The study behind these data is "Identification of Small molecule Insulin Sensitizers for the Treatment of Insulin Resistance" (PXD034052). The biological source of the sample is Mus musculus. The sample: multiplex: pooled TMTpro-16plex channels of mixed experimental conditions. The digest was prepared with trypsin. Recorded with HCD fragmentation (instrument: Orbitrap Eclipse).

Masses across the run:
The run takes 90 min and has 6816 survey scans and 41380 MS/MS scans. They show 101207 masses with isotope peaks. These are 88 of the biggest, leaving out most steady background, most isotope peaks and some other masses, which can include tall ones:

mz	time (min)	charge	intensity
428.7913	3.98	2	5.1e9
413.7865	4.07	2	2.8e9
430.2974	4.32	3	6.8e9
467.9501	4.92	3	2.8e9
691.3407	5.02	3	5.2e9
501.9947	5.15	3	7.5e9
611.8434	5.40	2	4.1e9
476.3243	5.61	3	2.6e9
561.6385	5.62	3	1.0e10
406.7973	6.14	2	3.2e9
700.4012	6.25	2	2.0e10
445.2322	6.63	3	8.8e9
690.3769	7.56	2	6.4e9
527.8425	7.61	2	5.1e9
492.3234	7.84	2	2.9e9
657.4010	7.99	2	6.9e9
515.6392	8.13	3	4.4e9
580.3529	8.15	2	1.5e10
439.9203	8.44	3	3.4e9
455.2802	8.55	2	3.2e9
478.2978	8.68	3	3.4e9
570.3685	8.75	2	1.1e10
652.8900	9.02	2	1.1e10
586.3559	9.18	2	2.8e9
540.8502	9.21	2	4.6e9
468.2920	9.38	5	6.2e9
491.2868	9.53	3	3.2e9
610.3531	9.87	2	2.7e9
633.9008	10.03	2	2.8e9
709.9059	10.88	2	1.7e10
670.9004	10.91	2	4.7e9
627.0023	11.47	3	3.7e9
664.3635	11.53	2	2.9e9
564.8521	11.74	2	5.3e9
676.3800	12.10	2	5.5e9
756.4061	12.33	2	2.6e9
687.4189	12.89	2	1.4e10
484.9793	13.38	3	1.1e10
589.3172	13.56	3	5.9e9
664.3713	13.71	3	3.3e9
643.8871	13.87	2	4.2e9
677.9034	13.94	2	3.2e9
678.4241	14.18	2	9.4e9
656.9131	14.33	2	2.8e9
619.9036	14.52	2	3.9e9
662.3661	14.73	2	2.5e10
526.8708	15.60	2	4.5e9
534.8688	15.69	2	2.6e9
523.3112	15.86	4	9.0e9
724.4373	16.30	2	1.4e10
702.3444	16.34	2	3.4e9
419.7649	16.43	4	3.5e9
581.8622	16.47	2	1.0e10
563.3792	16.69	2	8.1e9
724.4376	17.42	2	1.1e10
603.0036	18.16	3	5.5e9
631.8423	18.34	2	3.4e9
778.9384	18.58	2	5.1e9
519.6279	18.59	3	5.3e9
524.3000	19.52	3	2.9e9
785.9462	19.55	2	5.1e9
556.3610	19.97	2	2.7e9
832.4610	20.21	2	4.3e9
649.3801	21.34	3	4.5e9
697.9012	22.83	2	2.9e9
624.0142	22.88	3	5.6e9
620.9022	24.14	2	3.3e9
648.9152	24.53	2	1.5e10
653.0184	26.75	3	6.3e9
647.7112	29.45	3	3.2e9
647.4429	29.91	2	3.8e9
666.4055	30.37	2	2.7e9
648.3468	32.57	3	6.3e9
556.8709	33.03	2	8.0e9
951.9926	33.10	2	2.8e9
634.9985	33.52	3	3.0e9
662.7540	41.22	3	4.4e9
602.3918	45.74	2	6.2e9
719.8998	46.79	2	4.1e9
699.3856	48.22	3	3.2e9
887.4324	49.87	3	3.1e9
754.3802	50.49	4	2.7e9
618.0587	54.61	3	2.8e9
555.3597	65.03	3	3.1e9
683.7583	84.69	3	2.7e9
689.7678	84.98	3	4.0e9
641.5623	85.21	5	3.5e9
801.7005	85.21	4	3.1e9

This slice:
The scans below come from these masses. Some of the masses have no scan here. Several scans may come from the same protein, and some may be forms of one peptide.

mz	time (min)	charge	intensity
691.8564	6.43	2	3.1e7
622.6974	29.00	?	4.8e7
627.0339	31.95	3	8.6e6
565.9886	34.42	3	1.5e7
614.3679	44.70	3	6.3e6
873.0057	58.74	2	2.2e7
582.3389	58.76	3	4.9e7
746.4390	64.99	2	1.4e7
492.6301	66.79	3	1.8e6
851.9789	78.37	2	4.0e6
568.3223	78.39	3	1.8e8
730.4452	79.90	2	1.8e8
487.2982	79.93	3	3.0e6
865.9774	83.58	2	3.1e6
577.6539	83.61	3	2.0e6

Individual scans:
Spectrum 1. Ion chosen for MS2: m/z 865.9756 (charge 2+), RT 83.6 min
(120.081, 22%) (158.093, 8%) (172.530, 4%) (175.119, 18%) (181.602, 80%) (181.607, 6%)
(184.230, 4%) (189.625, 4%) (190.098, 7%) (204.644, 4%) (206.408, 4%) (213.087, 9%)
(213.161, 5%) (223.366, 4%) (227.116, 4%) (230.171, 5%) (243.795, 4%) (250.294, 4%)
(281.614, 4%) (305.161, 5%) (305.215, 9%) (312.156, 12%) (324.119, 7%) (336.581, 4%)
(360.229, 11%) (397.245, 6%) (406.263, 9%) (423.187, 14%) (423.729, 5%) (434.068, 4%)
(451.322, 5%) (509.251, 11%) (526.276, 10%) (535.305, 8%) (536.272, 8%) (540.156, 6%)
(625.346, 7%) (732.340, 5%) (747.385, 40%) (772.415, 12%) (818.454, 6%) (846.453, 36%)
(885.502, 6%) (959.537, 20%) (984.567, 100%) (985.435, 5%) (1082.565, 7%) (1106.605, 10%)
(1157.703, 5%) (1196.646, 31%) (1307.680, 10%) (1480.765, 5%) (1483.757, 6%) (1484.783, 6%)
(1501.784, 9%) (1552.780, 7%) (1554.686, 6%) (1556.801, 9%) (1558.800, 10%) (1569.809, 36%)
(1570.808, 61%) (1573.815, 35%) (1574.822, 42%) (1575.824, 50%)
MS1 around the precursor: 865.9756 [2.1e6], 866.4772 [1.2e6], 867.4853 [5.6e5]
Candidate: (+304.21)-TT(+27.99)PDVIFVFGFR (confidence 0.90)
Protein: Small ribosomal subunit protein eS24 (Rps24, P62849)
Matched peaks: imm. F = 120.081, y1-NH3 = 158.093, y1 = 175.119, int. PD = 213.087, int. VI = 213.161, y2-NH3 = 305.161, cleaved tag = 305.215, int. PDV = 312.156, int. VIF = 360.229, b1 = 406.263, y4-NH3 = 509.251, y4 = 526.276, b2 = 535.305, y5 = 625.346, b4 = 747.385, y6 = 772.415, a5 = 818.454, b5 = 846.453, y7 = 885.502, b6 = 959.537, y8 = 984.567, y9-NH3 = 1082.565, b7 = 1106.605, y10 = 1196.646, y11-H2O = 1307.680

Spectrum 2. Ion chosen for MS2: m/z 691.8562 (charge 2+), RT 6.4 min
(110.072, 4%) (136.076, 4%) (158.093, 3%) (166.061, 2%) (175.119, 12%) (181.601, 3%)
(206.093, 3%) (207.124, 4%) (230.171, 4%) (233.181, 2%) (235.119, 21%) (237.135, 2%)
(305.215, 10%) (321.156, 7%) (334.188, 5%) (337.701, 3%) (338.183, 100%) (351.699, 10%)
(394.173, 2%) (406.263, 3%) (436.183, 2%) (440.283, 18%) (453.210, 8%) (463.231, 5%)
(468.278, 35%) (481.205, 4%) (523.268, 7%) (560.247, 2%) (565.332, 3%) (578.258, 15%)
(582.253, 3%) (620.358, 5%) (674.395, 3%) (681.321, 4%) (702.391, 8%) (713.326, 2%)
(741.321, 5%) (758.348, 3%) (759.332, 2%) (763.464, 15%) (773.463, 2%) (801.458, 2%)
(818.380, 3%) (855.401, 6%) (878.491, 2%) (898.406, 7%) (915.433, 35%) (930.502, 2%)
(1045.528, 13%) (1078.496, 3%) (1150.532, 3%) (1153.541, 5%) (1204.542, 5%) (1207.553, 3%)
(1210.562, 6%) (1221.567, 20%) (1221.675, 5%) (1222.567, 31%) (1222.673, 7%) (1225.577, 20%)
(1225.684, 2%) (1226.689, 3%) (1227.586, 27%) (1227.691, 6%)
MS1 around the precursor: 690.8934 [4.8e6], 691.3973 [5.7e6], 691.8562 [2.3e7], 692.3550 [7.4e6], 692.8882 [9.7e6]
Candidate: (+304.21)-YPHVEDYR (confidence 0.99)
Protein: Proteasome activator complex subunit 3 (Psme3, P61290)
Matched peaks: imm. H = 110.072, imm. Y = 136.076, y1-NH3 = 158.093, y1 = 175.119, int. PH-CO = 207.124, int. PH = 235.119, int. HV = 237.135, cleaved tag = 305.215, y2-NH3 = 321.156, int. PHV = 334.188, y2 = 338.183, y3-NH3 = 436.183, a1 = 440.283, y3 = 453.210, int. PHVE = 463.231, b1 = 468.278, int. HVED = 481.205, b6++ = 523.268, b2 = 565.332, int. PHVED = 578.258, y4 = 582.253, a3 = 674.395, y5 = 681.321, b3 = 702.391, int. PHVEDY = 741.321, a4 = 773.463, b4 = 801.458, y6 = 818.380, y7-NH3 = 898.406, y7 = 915.433, b5 = 930.502, b6 = 1045.528

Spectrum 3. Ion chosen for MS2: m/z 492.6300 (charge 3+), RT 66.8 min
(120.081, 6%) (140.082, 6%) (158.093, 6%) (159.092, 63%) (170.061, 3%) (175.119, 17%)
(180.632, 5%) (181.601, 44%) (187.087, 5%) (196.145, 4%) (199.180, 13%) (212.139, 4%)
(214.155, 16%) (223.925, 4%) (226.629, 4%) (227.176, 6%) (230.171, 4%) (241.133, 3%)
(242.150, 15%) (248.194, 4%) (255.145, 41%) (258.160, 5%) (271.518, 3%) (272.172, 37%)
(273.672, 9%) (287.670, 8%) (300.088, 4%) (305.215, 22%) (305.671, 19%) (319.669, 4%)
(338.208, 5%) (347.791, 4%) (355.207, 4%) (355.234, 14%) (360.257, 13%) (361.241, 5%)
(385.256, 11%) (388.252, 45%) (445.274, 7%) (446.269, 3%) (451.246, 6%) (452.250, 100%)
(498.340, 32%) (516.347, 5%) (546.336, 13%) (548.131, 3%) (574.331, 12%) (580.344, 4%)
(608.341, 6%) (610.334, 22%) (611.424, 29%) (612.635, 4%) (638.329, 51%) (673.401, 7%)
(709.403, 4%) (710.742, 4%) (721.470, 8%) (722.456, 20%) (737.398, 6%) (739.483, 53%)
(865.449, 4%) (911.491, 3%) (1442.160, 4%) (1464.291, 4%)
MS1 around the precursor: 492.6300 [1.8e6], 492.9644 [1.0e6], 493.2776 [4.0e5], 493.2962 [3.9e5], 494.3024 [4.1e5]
Candidate: (+304.21)-M(+15.99)WVQLLIPR (confidence 0.99)
Protein: Proteasome activator complex subunit 3 (Psme3, P61290)
Matched peaks: y1-NH3 = 158.093, imm. W = 159.092, y1 = 175.119, int. LL-CO = 199.180, int. QL-CO = 214.155, int. LL = 227.176, int. QL = 242.150, y2-NH3 = 255.145, y2 = 272.172, cleaved tag = 305.215, int. QLL = 355.234, y3 = 385.256, b1 = 452.250, y4 = 498.340, b2-CH4SO = 574.331, a2 = 610.334, y5 = 611.424, b2 = 638.329, b3-CH4SO = 673.401, a3 = 709.403, y6-NH3 = 722.456, b3 = 737.398, y6 = 739.483, b4 = 865.449

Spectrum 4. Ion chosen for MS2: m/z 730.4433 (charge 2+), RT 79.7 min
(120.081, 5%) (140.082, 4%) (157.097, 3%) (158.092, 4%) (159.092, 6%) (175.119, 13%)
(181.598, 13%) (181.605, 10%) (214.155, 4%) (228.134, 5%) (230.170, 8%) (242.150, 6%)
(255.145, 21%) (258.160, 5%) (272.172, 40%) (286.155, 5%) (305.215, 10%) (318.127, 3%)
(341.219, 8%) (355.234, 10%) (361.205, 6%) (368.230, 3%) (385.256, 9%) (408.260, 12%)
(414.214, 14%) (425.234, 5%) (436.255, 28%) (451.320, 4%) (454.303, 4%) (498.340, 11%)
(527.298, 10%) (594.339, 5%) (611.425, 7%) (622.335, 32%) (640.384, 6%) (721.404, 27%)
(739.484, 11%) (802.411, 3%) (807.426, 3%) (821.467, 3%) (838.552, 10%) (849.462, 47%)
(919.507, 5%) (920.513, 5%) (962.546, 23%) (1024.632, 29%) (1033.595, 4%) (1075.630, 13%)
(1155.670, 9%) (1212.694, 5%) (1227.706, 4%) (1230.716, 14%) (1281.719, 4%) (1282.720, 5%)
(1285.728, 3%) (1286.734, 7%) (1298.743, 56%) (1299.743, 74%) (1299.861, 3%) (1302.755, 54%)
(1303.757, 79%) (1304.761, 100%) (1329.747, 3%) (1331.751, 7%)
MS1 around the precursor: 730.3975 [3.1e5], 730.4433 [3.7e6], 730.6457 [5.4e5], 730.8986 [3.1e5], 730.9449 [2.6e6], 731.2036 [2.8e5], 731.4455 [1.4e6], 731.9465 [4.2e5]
Compared with scan 3, the neutral mass is about 16.00 Da lighter. The peaks in common include that scan's y1, y2, y3, y4, y5 and y6. Shifted by that mass: scan 3's b1 to 436.255, b2 to 622.335, b3 to 721.404, b4 to 849.462.
Candidate: (+304.21)-MWVQLLIPR (confidence 0.99)
Protein: Proteasome activator complex subunit 3 (Psme3, P61290)
Matched peaks: y1-NH3 = 158.092, imm. W = 159.092, y1 = 175.119, y2-NH3 = 255.145, y2 = 272.172, cleaved tag = 305.215, int. VQL = 341.219, int. QLL = 355.234, y3-NH3 = 368.230, y3 = 385.256, a1 = 408.260, int. WVQ = 414.214, b1 = 436.255, int. VQLL = 454.303, y4 = 498.340, int. WVQL = 527.298, a2 = 594.339, y5 = 611.425, b2 = 622.335, b3 = 721.404, y6 = 739.484, a4 = 821.467, y7 = 838.552, b4 = 849.462, b5 = 962.546, y8 = 1024.632, b6 = 1075.630

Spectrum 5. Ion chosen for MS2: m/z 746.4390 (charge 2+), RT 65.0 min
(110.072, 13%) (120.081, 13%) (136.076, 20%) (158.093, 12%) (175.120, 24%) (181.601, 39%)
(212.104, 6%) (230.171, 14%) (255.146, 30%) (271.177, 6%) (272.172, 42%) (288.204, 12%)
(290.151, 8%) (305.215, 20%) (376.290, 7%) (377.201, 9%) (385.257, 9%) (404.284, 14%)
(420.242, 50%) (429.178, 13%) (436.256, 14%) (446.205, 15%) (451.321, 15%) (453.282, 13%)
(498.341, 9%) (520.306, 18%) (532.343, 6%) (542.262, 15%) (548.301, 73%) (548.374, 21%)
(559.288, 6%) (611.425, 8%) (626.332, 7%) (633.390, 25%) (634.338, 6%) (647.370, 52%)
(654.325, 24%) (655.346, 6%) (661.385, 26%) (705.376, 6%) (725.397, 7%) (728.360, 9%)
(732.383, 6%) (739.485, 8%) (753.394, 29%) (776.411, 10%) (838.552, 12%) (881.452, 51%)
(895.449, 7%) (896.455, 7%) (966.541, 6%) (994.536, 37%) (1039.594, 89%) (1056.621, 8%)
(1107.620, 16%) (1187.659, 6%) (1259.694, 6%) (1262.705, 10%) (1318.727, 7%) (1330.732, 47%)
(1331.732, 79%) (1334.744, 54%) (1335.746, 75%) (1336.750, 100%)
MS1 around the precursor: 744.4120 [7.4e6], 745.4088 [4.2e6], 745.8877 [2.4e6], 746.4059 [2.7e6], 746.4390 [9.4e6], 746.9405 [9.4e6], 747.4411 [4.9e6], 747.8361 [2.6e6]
Relative to scan 4, the neutral mass is about 31.99 Da heavier. The peaks in common include that scan's b1, y1, y2, y3, y4, y5, y6 and y7. Moved by the same mass: that scan's b2 to 654.325, b3 to 753.394, b4 to 881.452, b5 to 994.536, b6 to 1107.620.
Candidate: (+304.21)-MW(+31.99)VQLLIPR (confidence 0.90)
Protein: Proteasome activator complex subunit 3 (Psme3, P61290)
Matched peaks: y1-NH3 = 158.093, y1 = 175.120, y2-NH3 = 255.146, y2 = 272.172, cleaved tag = 305.215, y3 = 385.257, b1 = 436.256, int. W(+31.99)VQ = 446.205, y4 = 498.341, y8-NH3++ = 520.306, int. W(+31.99)VQL = 559.288, y5 = 611.425, a2 = 626.332, b2 = 654.325, a3 = 725.397, y6 = 739.485, b3 = 753.394, y7 = 838.552, b4 = 881.452, a5 = 966.541, b5 = 994.536, y8-NH3 = 1039.594, y8 = 1056.621, b6 = 1107.620

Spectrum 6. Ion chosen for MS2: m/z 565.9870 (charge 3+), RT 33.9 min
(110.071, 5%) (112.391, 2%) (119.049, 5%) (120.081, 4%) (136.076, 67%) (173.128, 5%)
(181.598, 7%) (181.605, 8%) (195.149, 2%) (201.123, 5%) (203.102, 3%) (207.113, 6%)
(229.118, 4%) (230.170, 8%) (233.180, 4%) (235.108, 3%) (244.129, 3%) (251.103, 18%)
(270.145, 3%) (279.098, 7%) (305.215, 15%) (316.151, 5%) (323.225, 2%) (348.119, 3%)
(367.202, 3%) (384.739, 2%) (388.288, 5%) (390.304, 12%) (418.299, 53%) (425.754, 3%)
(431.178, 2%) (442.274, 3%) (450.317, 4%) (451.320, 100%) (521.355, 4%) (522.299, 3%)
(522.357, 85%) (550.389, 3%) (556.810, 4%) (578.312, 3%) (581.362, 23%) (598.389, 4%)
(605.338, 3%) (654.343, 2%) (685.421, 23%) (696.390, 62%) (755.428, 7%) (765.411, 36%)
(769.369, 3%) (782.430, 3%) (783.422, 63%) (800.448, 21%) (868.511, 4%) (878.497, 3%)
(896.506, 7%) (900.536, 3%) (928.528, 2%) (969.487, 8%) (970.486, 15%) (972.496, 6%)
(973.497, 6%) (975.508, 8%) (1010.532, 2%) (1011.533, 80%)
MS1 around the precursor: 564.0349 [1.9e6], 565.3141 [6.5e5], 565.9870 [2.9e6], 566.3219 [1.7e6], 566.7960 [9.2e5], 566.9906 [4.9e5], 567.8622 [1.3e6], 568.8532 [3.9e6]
Candidate: (+304.21)-IYDSLDYAK(+304.21) (confidence 0.99)
Protein: Small ribosomal subunit protein eS24 (Rps24, P62849)
Matched peaks: imm. Y = 136.076, int. SL-CO = 173.128, int. SL = 201.123, int. YA-CO = 207.113, int. LD = 229.118, int. YA = 235.108, int. YD-CO = 251.103, int. YD = 279.098, cleaved tag = 305.215, int. DSL = 316.151, a1 = 390.304, b1 = 418.299, int. DSLD = 431.178, y1 = 451.320, y2 = 522.357, b2 = 581.362, y3 = 685.421, b3 = 696.390, a4 = 755.428, b4-H2O = 765.411, y4-H2O = 782.430, b4 = 783.422, y4 = 800.448, a5 = 868.511, b5-H2O = 878.497, b5 = 896.506, b6 = 1011.533

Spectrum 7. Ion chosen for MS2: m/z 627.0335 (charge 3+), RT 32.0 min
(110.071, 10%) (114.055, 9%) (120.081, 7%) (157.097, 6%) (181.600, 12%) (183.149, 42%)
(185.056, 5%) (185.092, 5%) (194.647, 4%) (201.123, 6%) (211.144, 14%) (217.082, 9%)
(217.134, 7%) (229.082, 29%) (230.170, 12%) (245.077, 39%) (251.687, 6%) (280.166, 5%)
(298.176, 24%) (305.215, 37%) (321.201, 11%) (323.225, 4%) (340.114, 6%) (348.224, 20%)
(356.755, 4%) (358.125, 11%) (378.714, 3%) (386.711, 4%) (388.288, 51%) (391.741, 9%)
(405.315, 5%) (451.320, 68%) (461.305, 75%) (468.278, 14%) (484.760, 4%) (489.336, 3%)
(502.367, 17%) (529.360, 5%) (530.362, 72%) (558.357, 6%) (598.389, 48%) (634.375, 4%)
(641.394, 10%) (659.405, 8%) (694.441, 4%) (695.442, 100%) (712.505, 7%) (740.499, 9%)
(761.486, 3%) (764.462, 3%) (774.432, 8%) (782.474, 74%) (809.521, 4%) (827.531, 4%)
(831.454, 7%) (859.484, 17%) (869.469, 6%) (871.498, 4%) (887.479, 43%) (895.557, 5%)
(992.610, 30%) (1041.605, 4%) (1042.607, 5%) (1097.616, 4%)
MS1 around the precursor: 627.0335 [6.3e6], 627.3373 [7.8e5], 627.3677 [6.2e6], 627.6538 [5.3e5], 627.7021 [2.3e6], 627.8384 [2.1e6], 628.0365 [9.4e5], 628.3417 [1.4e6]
Candidate: (+42.01)-ADEPK(+304.21)PISPFK(+304.21) (confidence 0.99)
Protein: Mitochondrial carnitine/acylcarnitine carrier protein (Slc25a20, Q9Z2Z6)
Matched peaks: b1 = 114.055, imm. F = 120.081, int. SP-CO = 157.097, int. PI-CO = 183.149, int. SP = 185.092, int. IS = 201.123, int. PI = 211.144, int. DE-CO = 217.082, b2 = 229.082, int. DE = 245.077, int. PIS-H2O = 280.166, int. PIS = 298.176, cleaved tag = 305.215, b3-H2O = 340.114, y3++ = 348.224, b3 = 358.125, y4++ = 391.741, y1 = 451.320, int. PK(+304.21)-CO = 502.367, int. PK(+304.21) = 530.362, y2 = 598.389, int. EPK(+304.21)-H2O = 641.394, int. EPK(+304.21) = 659.405, y3 = 695.442, int. PK(+304.21)PI = 740.499, y8++ = 761.486, y4-H2O = 764.462, int. DEPK(+304.21) = 774.432, y4 = 782.474, int. PK(+304.21)PIS = 827.531, a5 = 859.484, b5-H2O = 869.469, b5 = 887.479, y5 = 895.557, y6 = 992.610, b7 = 1097.616

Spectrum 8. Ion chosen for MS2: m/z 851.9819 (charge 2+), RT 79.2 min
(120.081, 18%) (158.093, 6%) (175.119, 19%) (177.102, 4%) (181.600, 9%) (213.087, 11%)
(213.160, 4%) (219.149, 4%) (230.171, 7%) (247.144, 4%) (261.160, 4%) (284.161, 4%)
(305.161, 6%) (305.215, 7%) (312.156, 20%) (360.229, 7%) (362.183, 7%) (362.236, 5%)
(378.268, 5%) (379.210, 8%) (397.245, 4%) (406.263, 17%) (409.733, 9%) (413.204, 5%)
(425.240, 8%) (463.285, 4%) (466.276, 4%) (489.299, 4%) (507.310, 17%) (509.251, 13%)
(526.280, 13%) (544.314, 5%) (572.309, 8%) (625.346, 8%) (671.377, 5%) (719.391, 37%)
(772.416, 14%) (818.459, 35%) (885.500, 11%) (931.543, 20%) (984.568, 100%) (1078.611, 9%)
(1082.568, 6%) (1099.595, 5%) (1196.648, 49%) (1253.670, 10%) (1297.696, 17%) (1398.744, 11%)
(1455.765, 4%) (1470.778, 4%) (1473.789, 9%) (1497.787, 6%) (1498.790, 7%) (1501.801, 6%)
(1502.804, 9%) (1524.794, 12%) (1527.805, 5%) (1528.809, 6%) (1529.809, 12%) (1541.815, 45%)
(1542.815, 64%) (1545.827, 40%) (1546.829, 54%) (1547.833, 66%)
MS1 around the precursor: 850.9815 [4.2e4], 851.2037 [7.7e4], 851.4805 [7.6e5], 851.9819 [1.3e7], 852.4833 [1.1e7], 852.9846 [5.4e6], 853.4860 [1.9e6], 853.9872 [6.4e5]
Compared with scan 1, this peptide measures about 27.99 Da lighter. Recurring here: scan 1's b1, y1, y4, y5, y6, y7, y8 and y10. Shifted by that mass: that scan's b2 to 507.310, b4 to 719.391, b5 to 818.459, b6 to 931.543, b7 to 1078.611.
Candidate: (+304.21)-TTPDVIFVFGFR (confidence 0.99)
Protein: Small ribosomal subunit protein eS24 (Rps24, P62849)
Matched peaks: imm. F = 120.081, y1-NH3 = 158.093, y1 = 175.119, int. PD = 213.087, int. VI = 213.160, int. FV-CO = 219.149, int. FV = 247.144, int. IF = 261.160, y2-NH3 = 305.161, cleaved tag = 305.215, int. PDV = 312.156, int. VIF = 360.229, y3-NH3 = 362.183, a1 = 378.268, y3 = 379.210, b1 = 406.263, int. TPDV = 413.204, int. PDVI = 425.240, b2-H2O = 489.299, b2 = 507.310, y4-NH3 = 509.251, y4 = 526.280, int. PDVIF = 572.309, y5 = 625.346, int. PDVIFV = 671.377, b4 = 719.391, y6 = 772.416, b5 = 818.459, y7 = 885.500, b6 = 931.543, y8 = 984.568, b7 = 1078.611, y9-NH3 = 1082.568, y9 = 1099.595, y10 = 1196.648, y11 = 1297.696

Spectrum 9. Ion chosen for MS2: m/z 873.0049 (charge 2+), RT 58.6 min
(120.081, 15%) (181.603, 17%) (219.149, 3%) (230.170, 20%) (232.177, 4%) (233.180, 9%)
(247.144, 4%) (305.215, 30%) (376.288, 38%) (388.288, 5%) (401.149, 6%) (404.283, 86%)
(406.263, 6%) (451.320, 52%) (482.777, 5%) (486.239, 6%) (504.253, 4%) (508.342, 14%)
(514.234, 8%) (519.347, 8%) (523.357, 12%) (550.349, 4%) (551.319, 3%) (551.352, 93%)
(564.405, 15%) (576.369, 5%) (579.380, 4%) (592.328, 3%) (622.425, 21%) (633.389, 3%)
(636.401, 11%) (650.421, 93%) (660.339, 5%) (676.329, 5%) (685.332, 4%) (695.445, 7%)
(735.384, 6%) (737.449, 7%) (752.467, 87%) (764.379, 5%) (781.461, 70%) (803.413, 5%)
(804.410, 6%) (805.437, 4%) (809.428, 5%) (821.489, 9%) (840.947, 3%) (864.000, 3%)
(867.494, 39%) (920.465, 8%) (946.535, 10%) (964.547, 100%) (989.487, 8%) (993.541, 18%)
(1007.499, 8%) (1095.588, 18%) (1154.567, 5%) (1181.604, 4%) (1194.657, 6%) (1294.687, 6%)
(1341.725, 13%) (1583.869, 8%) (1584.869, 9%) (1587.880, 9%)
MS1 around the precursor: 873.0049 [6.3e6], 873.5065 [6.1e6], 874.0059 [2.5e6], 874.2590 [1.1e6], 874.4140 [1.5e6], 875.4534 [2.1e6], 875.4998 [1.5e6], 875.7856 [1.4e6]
Candidate: (+304.21)-VFVMPN(+0.98)GMLK(+304.21) (confidence 0.99)
Protein: Proteasome activator complex subunit 3 (Psme3, P61290)
Matched peaks: imm. F = 120.081, int. FV-CO = 219.149, int. FV = 247.144, cleaved tag = 305.215, a1 = 376.288, int. MPN(+0.98)G = 401.149, b1 = 404.283, y1 = 451.320, y6++ = 482.777, int. PN(+0.98)GML = 514.234, a2 = 523.357, b2 = 551.352, y2 = 564.405, a3 = 622.425, b3 = 650.421, y3 = 695.445, y4 = 752.467, b4 = 781.461, p-H2O++ = 864.000, y5 = 867.494, y6 = 964.547, b6 = 993.541, y7 = 1095.588, b8 = 1181.604, y8 = 1194.657, b9 = 1294.687, y9 = 1341.725

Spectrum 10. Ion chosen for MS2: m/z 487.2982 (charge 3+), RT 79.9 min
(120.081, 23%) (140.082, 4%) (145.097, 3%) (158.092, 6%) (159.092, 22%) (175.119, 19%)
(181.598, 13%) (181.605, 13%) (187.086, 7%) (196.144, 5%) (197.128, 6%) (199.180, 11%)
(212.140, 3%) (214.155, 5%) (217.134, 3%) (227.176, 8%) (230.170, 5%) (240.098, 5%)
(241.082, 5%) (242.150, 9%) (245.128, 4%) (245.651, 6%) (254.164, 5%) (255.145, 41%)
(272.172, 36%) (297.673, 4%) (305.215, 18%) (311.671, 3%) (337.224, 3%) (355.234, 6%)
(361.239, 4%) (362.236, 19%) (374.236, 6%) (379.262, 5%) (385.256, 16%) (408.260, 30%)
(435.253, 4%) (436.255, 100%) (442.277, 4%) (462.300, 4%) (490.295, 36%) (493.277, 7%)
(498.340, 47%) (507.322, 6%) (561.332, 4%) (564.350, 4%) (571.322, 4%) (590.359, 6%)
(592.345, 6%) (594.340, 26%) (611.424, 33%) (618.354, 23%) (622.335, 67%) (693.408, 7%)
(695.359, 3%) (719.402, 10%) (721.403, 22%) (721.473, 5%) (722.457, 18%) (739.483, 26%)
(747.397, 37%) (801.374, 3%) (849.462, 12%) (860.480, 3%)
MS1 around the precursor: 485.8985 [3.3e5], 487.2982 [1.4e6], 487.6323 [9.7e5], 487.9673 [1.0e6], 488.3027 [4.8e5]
The same neutral mass as scan 4, at another charge and at about the same time. Recurring here: that scan's b3, b4, y1, y2, y3, y4, y5 and y6.
Candidate: (+304.21)-MWVQLLIPR (confidence 0.99)
Protein: Proteasome activator complex subunit 3 (Psme3, P61290)
Matched peaks: y1-NH3 = 158.092, imm. W = 159.092, y1 = 175.119, int. LL-CO = 199.180, int. QL-CO = 214.155, int. LL = 227.176, int. QL = 242.150, y2-H2O = 254.164, y2-NH3 = 255.145, y2 = 272.172, cleaved tag = 305.215, int. QLL = 355.234, y3 = 385.256, a1 = 408.260, b1 = 436.255, y4 = 498.340, a2 = 594.340, y5 = 611.424, b2 = 622.335, a3 = 693.408, b3 = 721.403, y6-NH3 = 722.457, y6 = 739.483, b4 = 849.462

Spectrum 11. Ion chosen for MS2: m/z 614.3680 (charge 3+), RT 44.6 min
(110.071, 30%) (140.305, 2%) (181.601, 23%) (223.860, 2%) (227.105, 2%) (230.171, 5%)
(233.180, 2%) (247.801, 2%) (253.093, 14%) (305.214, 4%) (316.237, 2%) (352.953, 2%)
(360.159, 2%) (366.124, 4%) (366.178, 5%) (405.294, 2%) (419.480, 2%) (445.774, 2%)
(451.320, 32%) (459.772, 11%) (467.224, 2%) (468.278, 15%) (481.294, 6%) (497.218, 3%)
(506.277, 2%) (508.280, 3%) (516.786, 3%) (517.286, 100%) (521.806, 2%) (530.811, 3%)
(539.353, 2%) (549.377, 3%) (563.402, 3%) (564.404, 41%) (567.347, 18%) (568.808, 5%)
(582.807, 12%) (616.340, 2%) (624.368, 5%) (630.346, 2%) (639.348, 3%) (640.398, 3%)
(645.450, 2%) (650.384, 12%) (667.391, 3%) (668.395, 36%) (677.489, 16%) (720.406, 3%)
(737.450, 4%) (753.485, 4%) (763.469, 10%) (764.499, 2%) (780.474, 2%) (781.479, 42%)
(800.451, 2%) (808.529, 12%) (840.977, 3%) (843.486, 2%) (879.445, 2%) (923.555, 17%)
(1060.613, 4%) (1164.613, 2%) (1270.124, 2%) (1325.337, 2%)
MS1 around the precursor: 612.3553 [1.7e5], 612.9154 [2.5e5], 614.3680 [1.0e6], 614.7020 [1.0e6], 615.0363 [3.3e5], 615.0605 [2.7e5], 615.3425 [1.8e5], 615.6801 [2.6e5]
Candidate: (+304.21)-YVTLHDMILK(+304.21) (confidence 0.99)
Protein: Proteasome activator complex subunit 3 (Psme3, P61290)
Matched peaks: imm. H = 110.071, int. HD = 253.093, cleaved tag = 305.214, int. DMI = 360.159, int. LHD = 366.178, y1 = 451.320, b5++ = 459.772, int. TLHD = 467.224, b1 = 468.278, int. LHDM = 497.218, b6-H2O++ = 508.280, b6++ = 517.286, y6-H2O++ = 521.806, y6++ = 530.811, a2 = 539.353, y2 = 564.404, b2 = 567.347, b7++ = 582.807, b8-H2O++ = 630.346, b8++ = 639.348, a3 = 640.398, b3-H2O = 650.384, b3 = 668.395, y3 = 677.489, a4 = 753.485, b4-H2O = 763.469, b4 = 781.479, y4 = 808.529, y5 = 923.555, y6 = 1060.613, b7 = 1164.613

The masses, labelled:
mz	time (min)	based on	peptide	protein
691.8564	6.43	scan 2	(+304.21)-YPHVEDYR	Psme3
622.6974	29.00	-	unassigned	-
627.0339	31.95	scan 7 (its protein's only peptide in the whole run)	(+42.01)-ADEPK(+304.21)PISPFK(+304.21)	Slc25a20 (rests on one peptide)
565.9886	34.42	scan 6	(+304.21)-IYDSLDYAK(+304.21)	Rps24
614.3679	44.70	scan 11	(+304.21)-YVTLHDMILK(+304.21)	Psme3
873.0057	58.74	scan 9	(+304.21)-VFVMPN(+0.98)GMLK(+304.21)	Psme3
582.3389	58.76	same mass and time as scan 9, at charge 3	(+304.21)-VFVMPN(+0.98)GMLK(+304.21)	Psme3
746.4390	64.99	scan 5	(+304.21)-MW(+31.99)VQLLIPR	Psme3
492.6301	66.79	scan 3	(+304.21)-M(+15.99)WVQLLIPR	Psme3
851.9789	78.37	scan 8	(+304.21)-TTPDVIFVFGFR	Rps24
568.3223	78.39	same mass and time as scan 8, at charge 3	(+304.21)-TTPDVIFVFGFR	Rps24
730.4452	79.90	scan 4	(+304.21)-MWVQLLIPR	Psme3
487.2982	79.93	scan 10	(+304.21)-MWVQLLIPR	Psme3
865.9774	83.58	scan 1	(+304.21)-TT(+27.99)PDVIFVFGFR	Rps24
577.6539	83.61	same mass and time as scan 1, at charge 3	(+304.21)-TT(+27.99)PDVIFVFGFR	Rps24

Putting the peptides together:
- Scans 1, 6 and 8: 2 peptides of Small ribosomal subunit protein eS24 (Rps24, P62849). These scans cover residues 50-61 and 75-83 of its 133 residues.
- Scans 2, 3, 4, 5, 9, 10 and 11: 4 peptides of Proteasome activator complex subunit 3 (Psme3, P61290). These scans cover residues 101-110, 138-146, 196-203 and 228-237 of its 254 residues.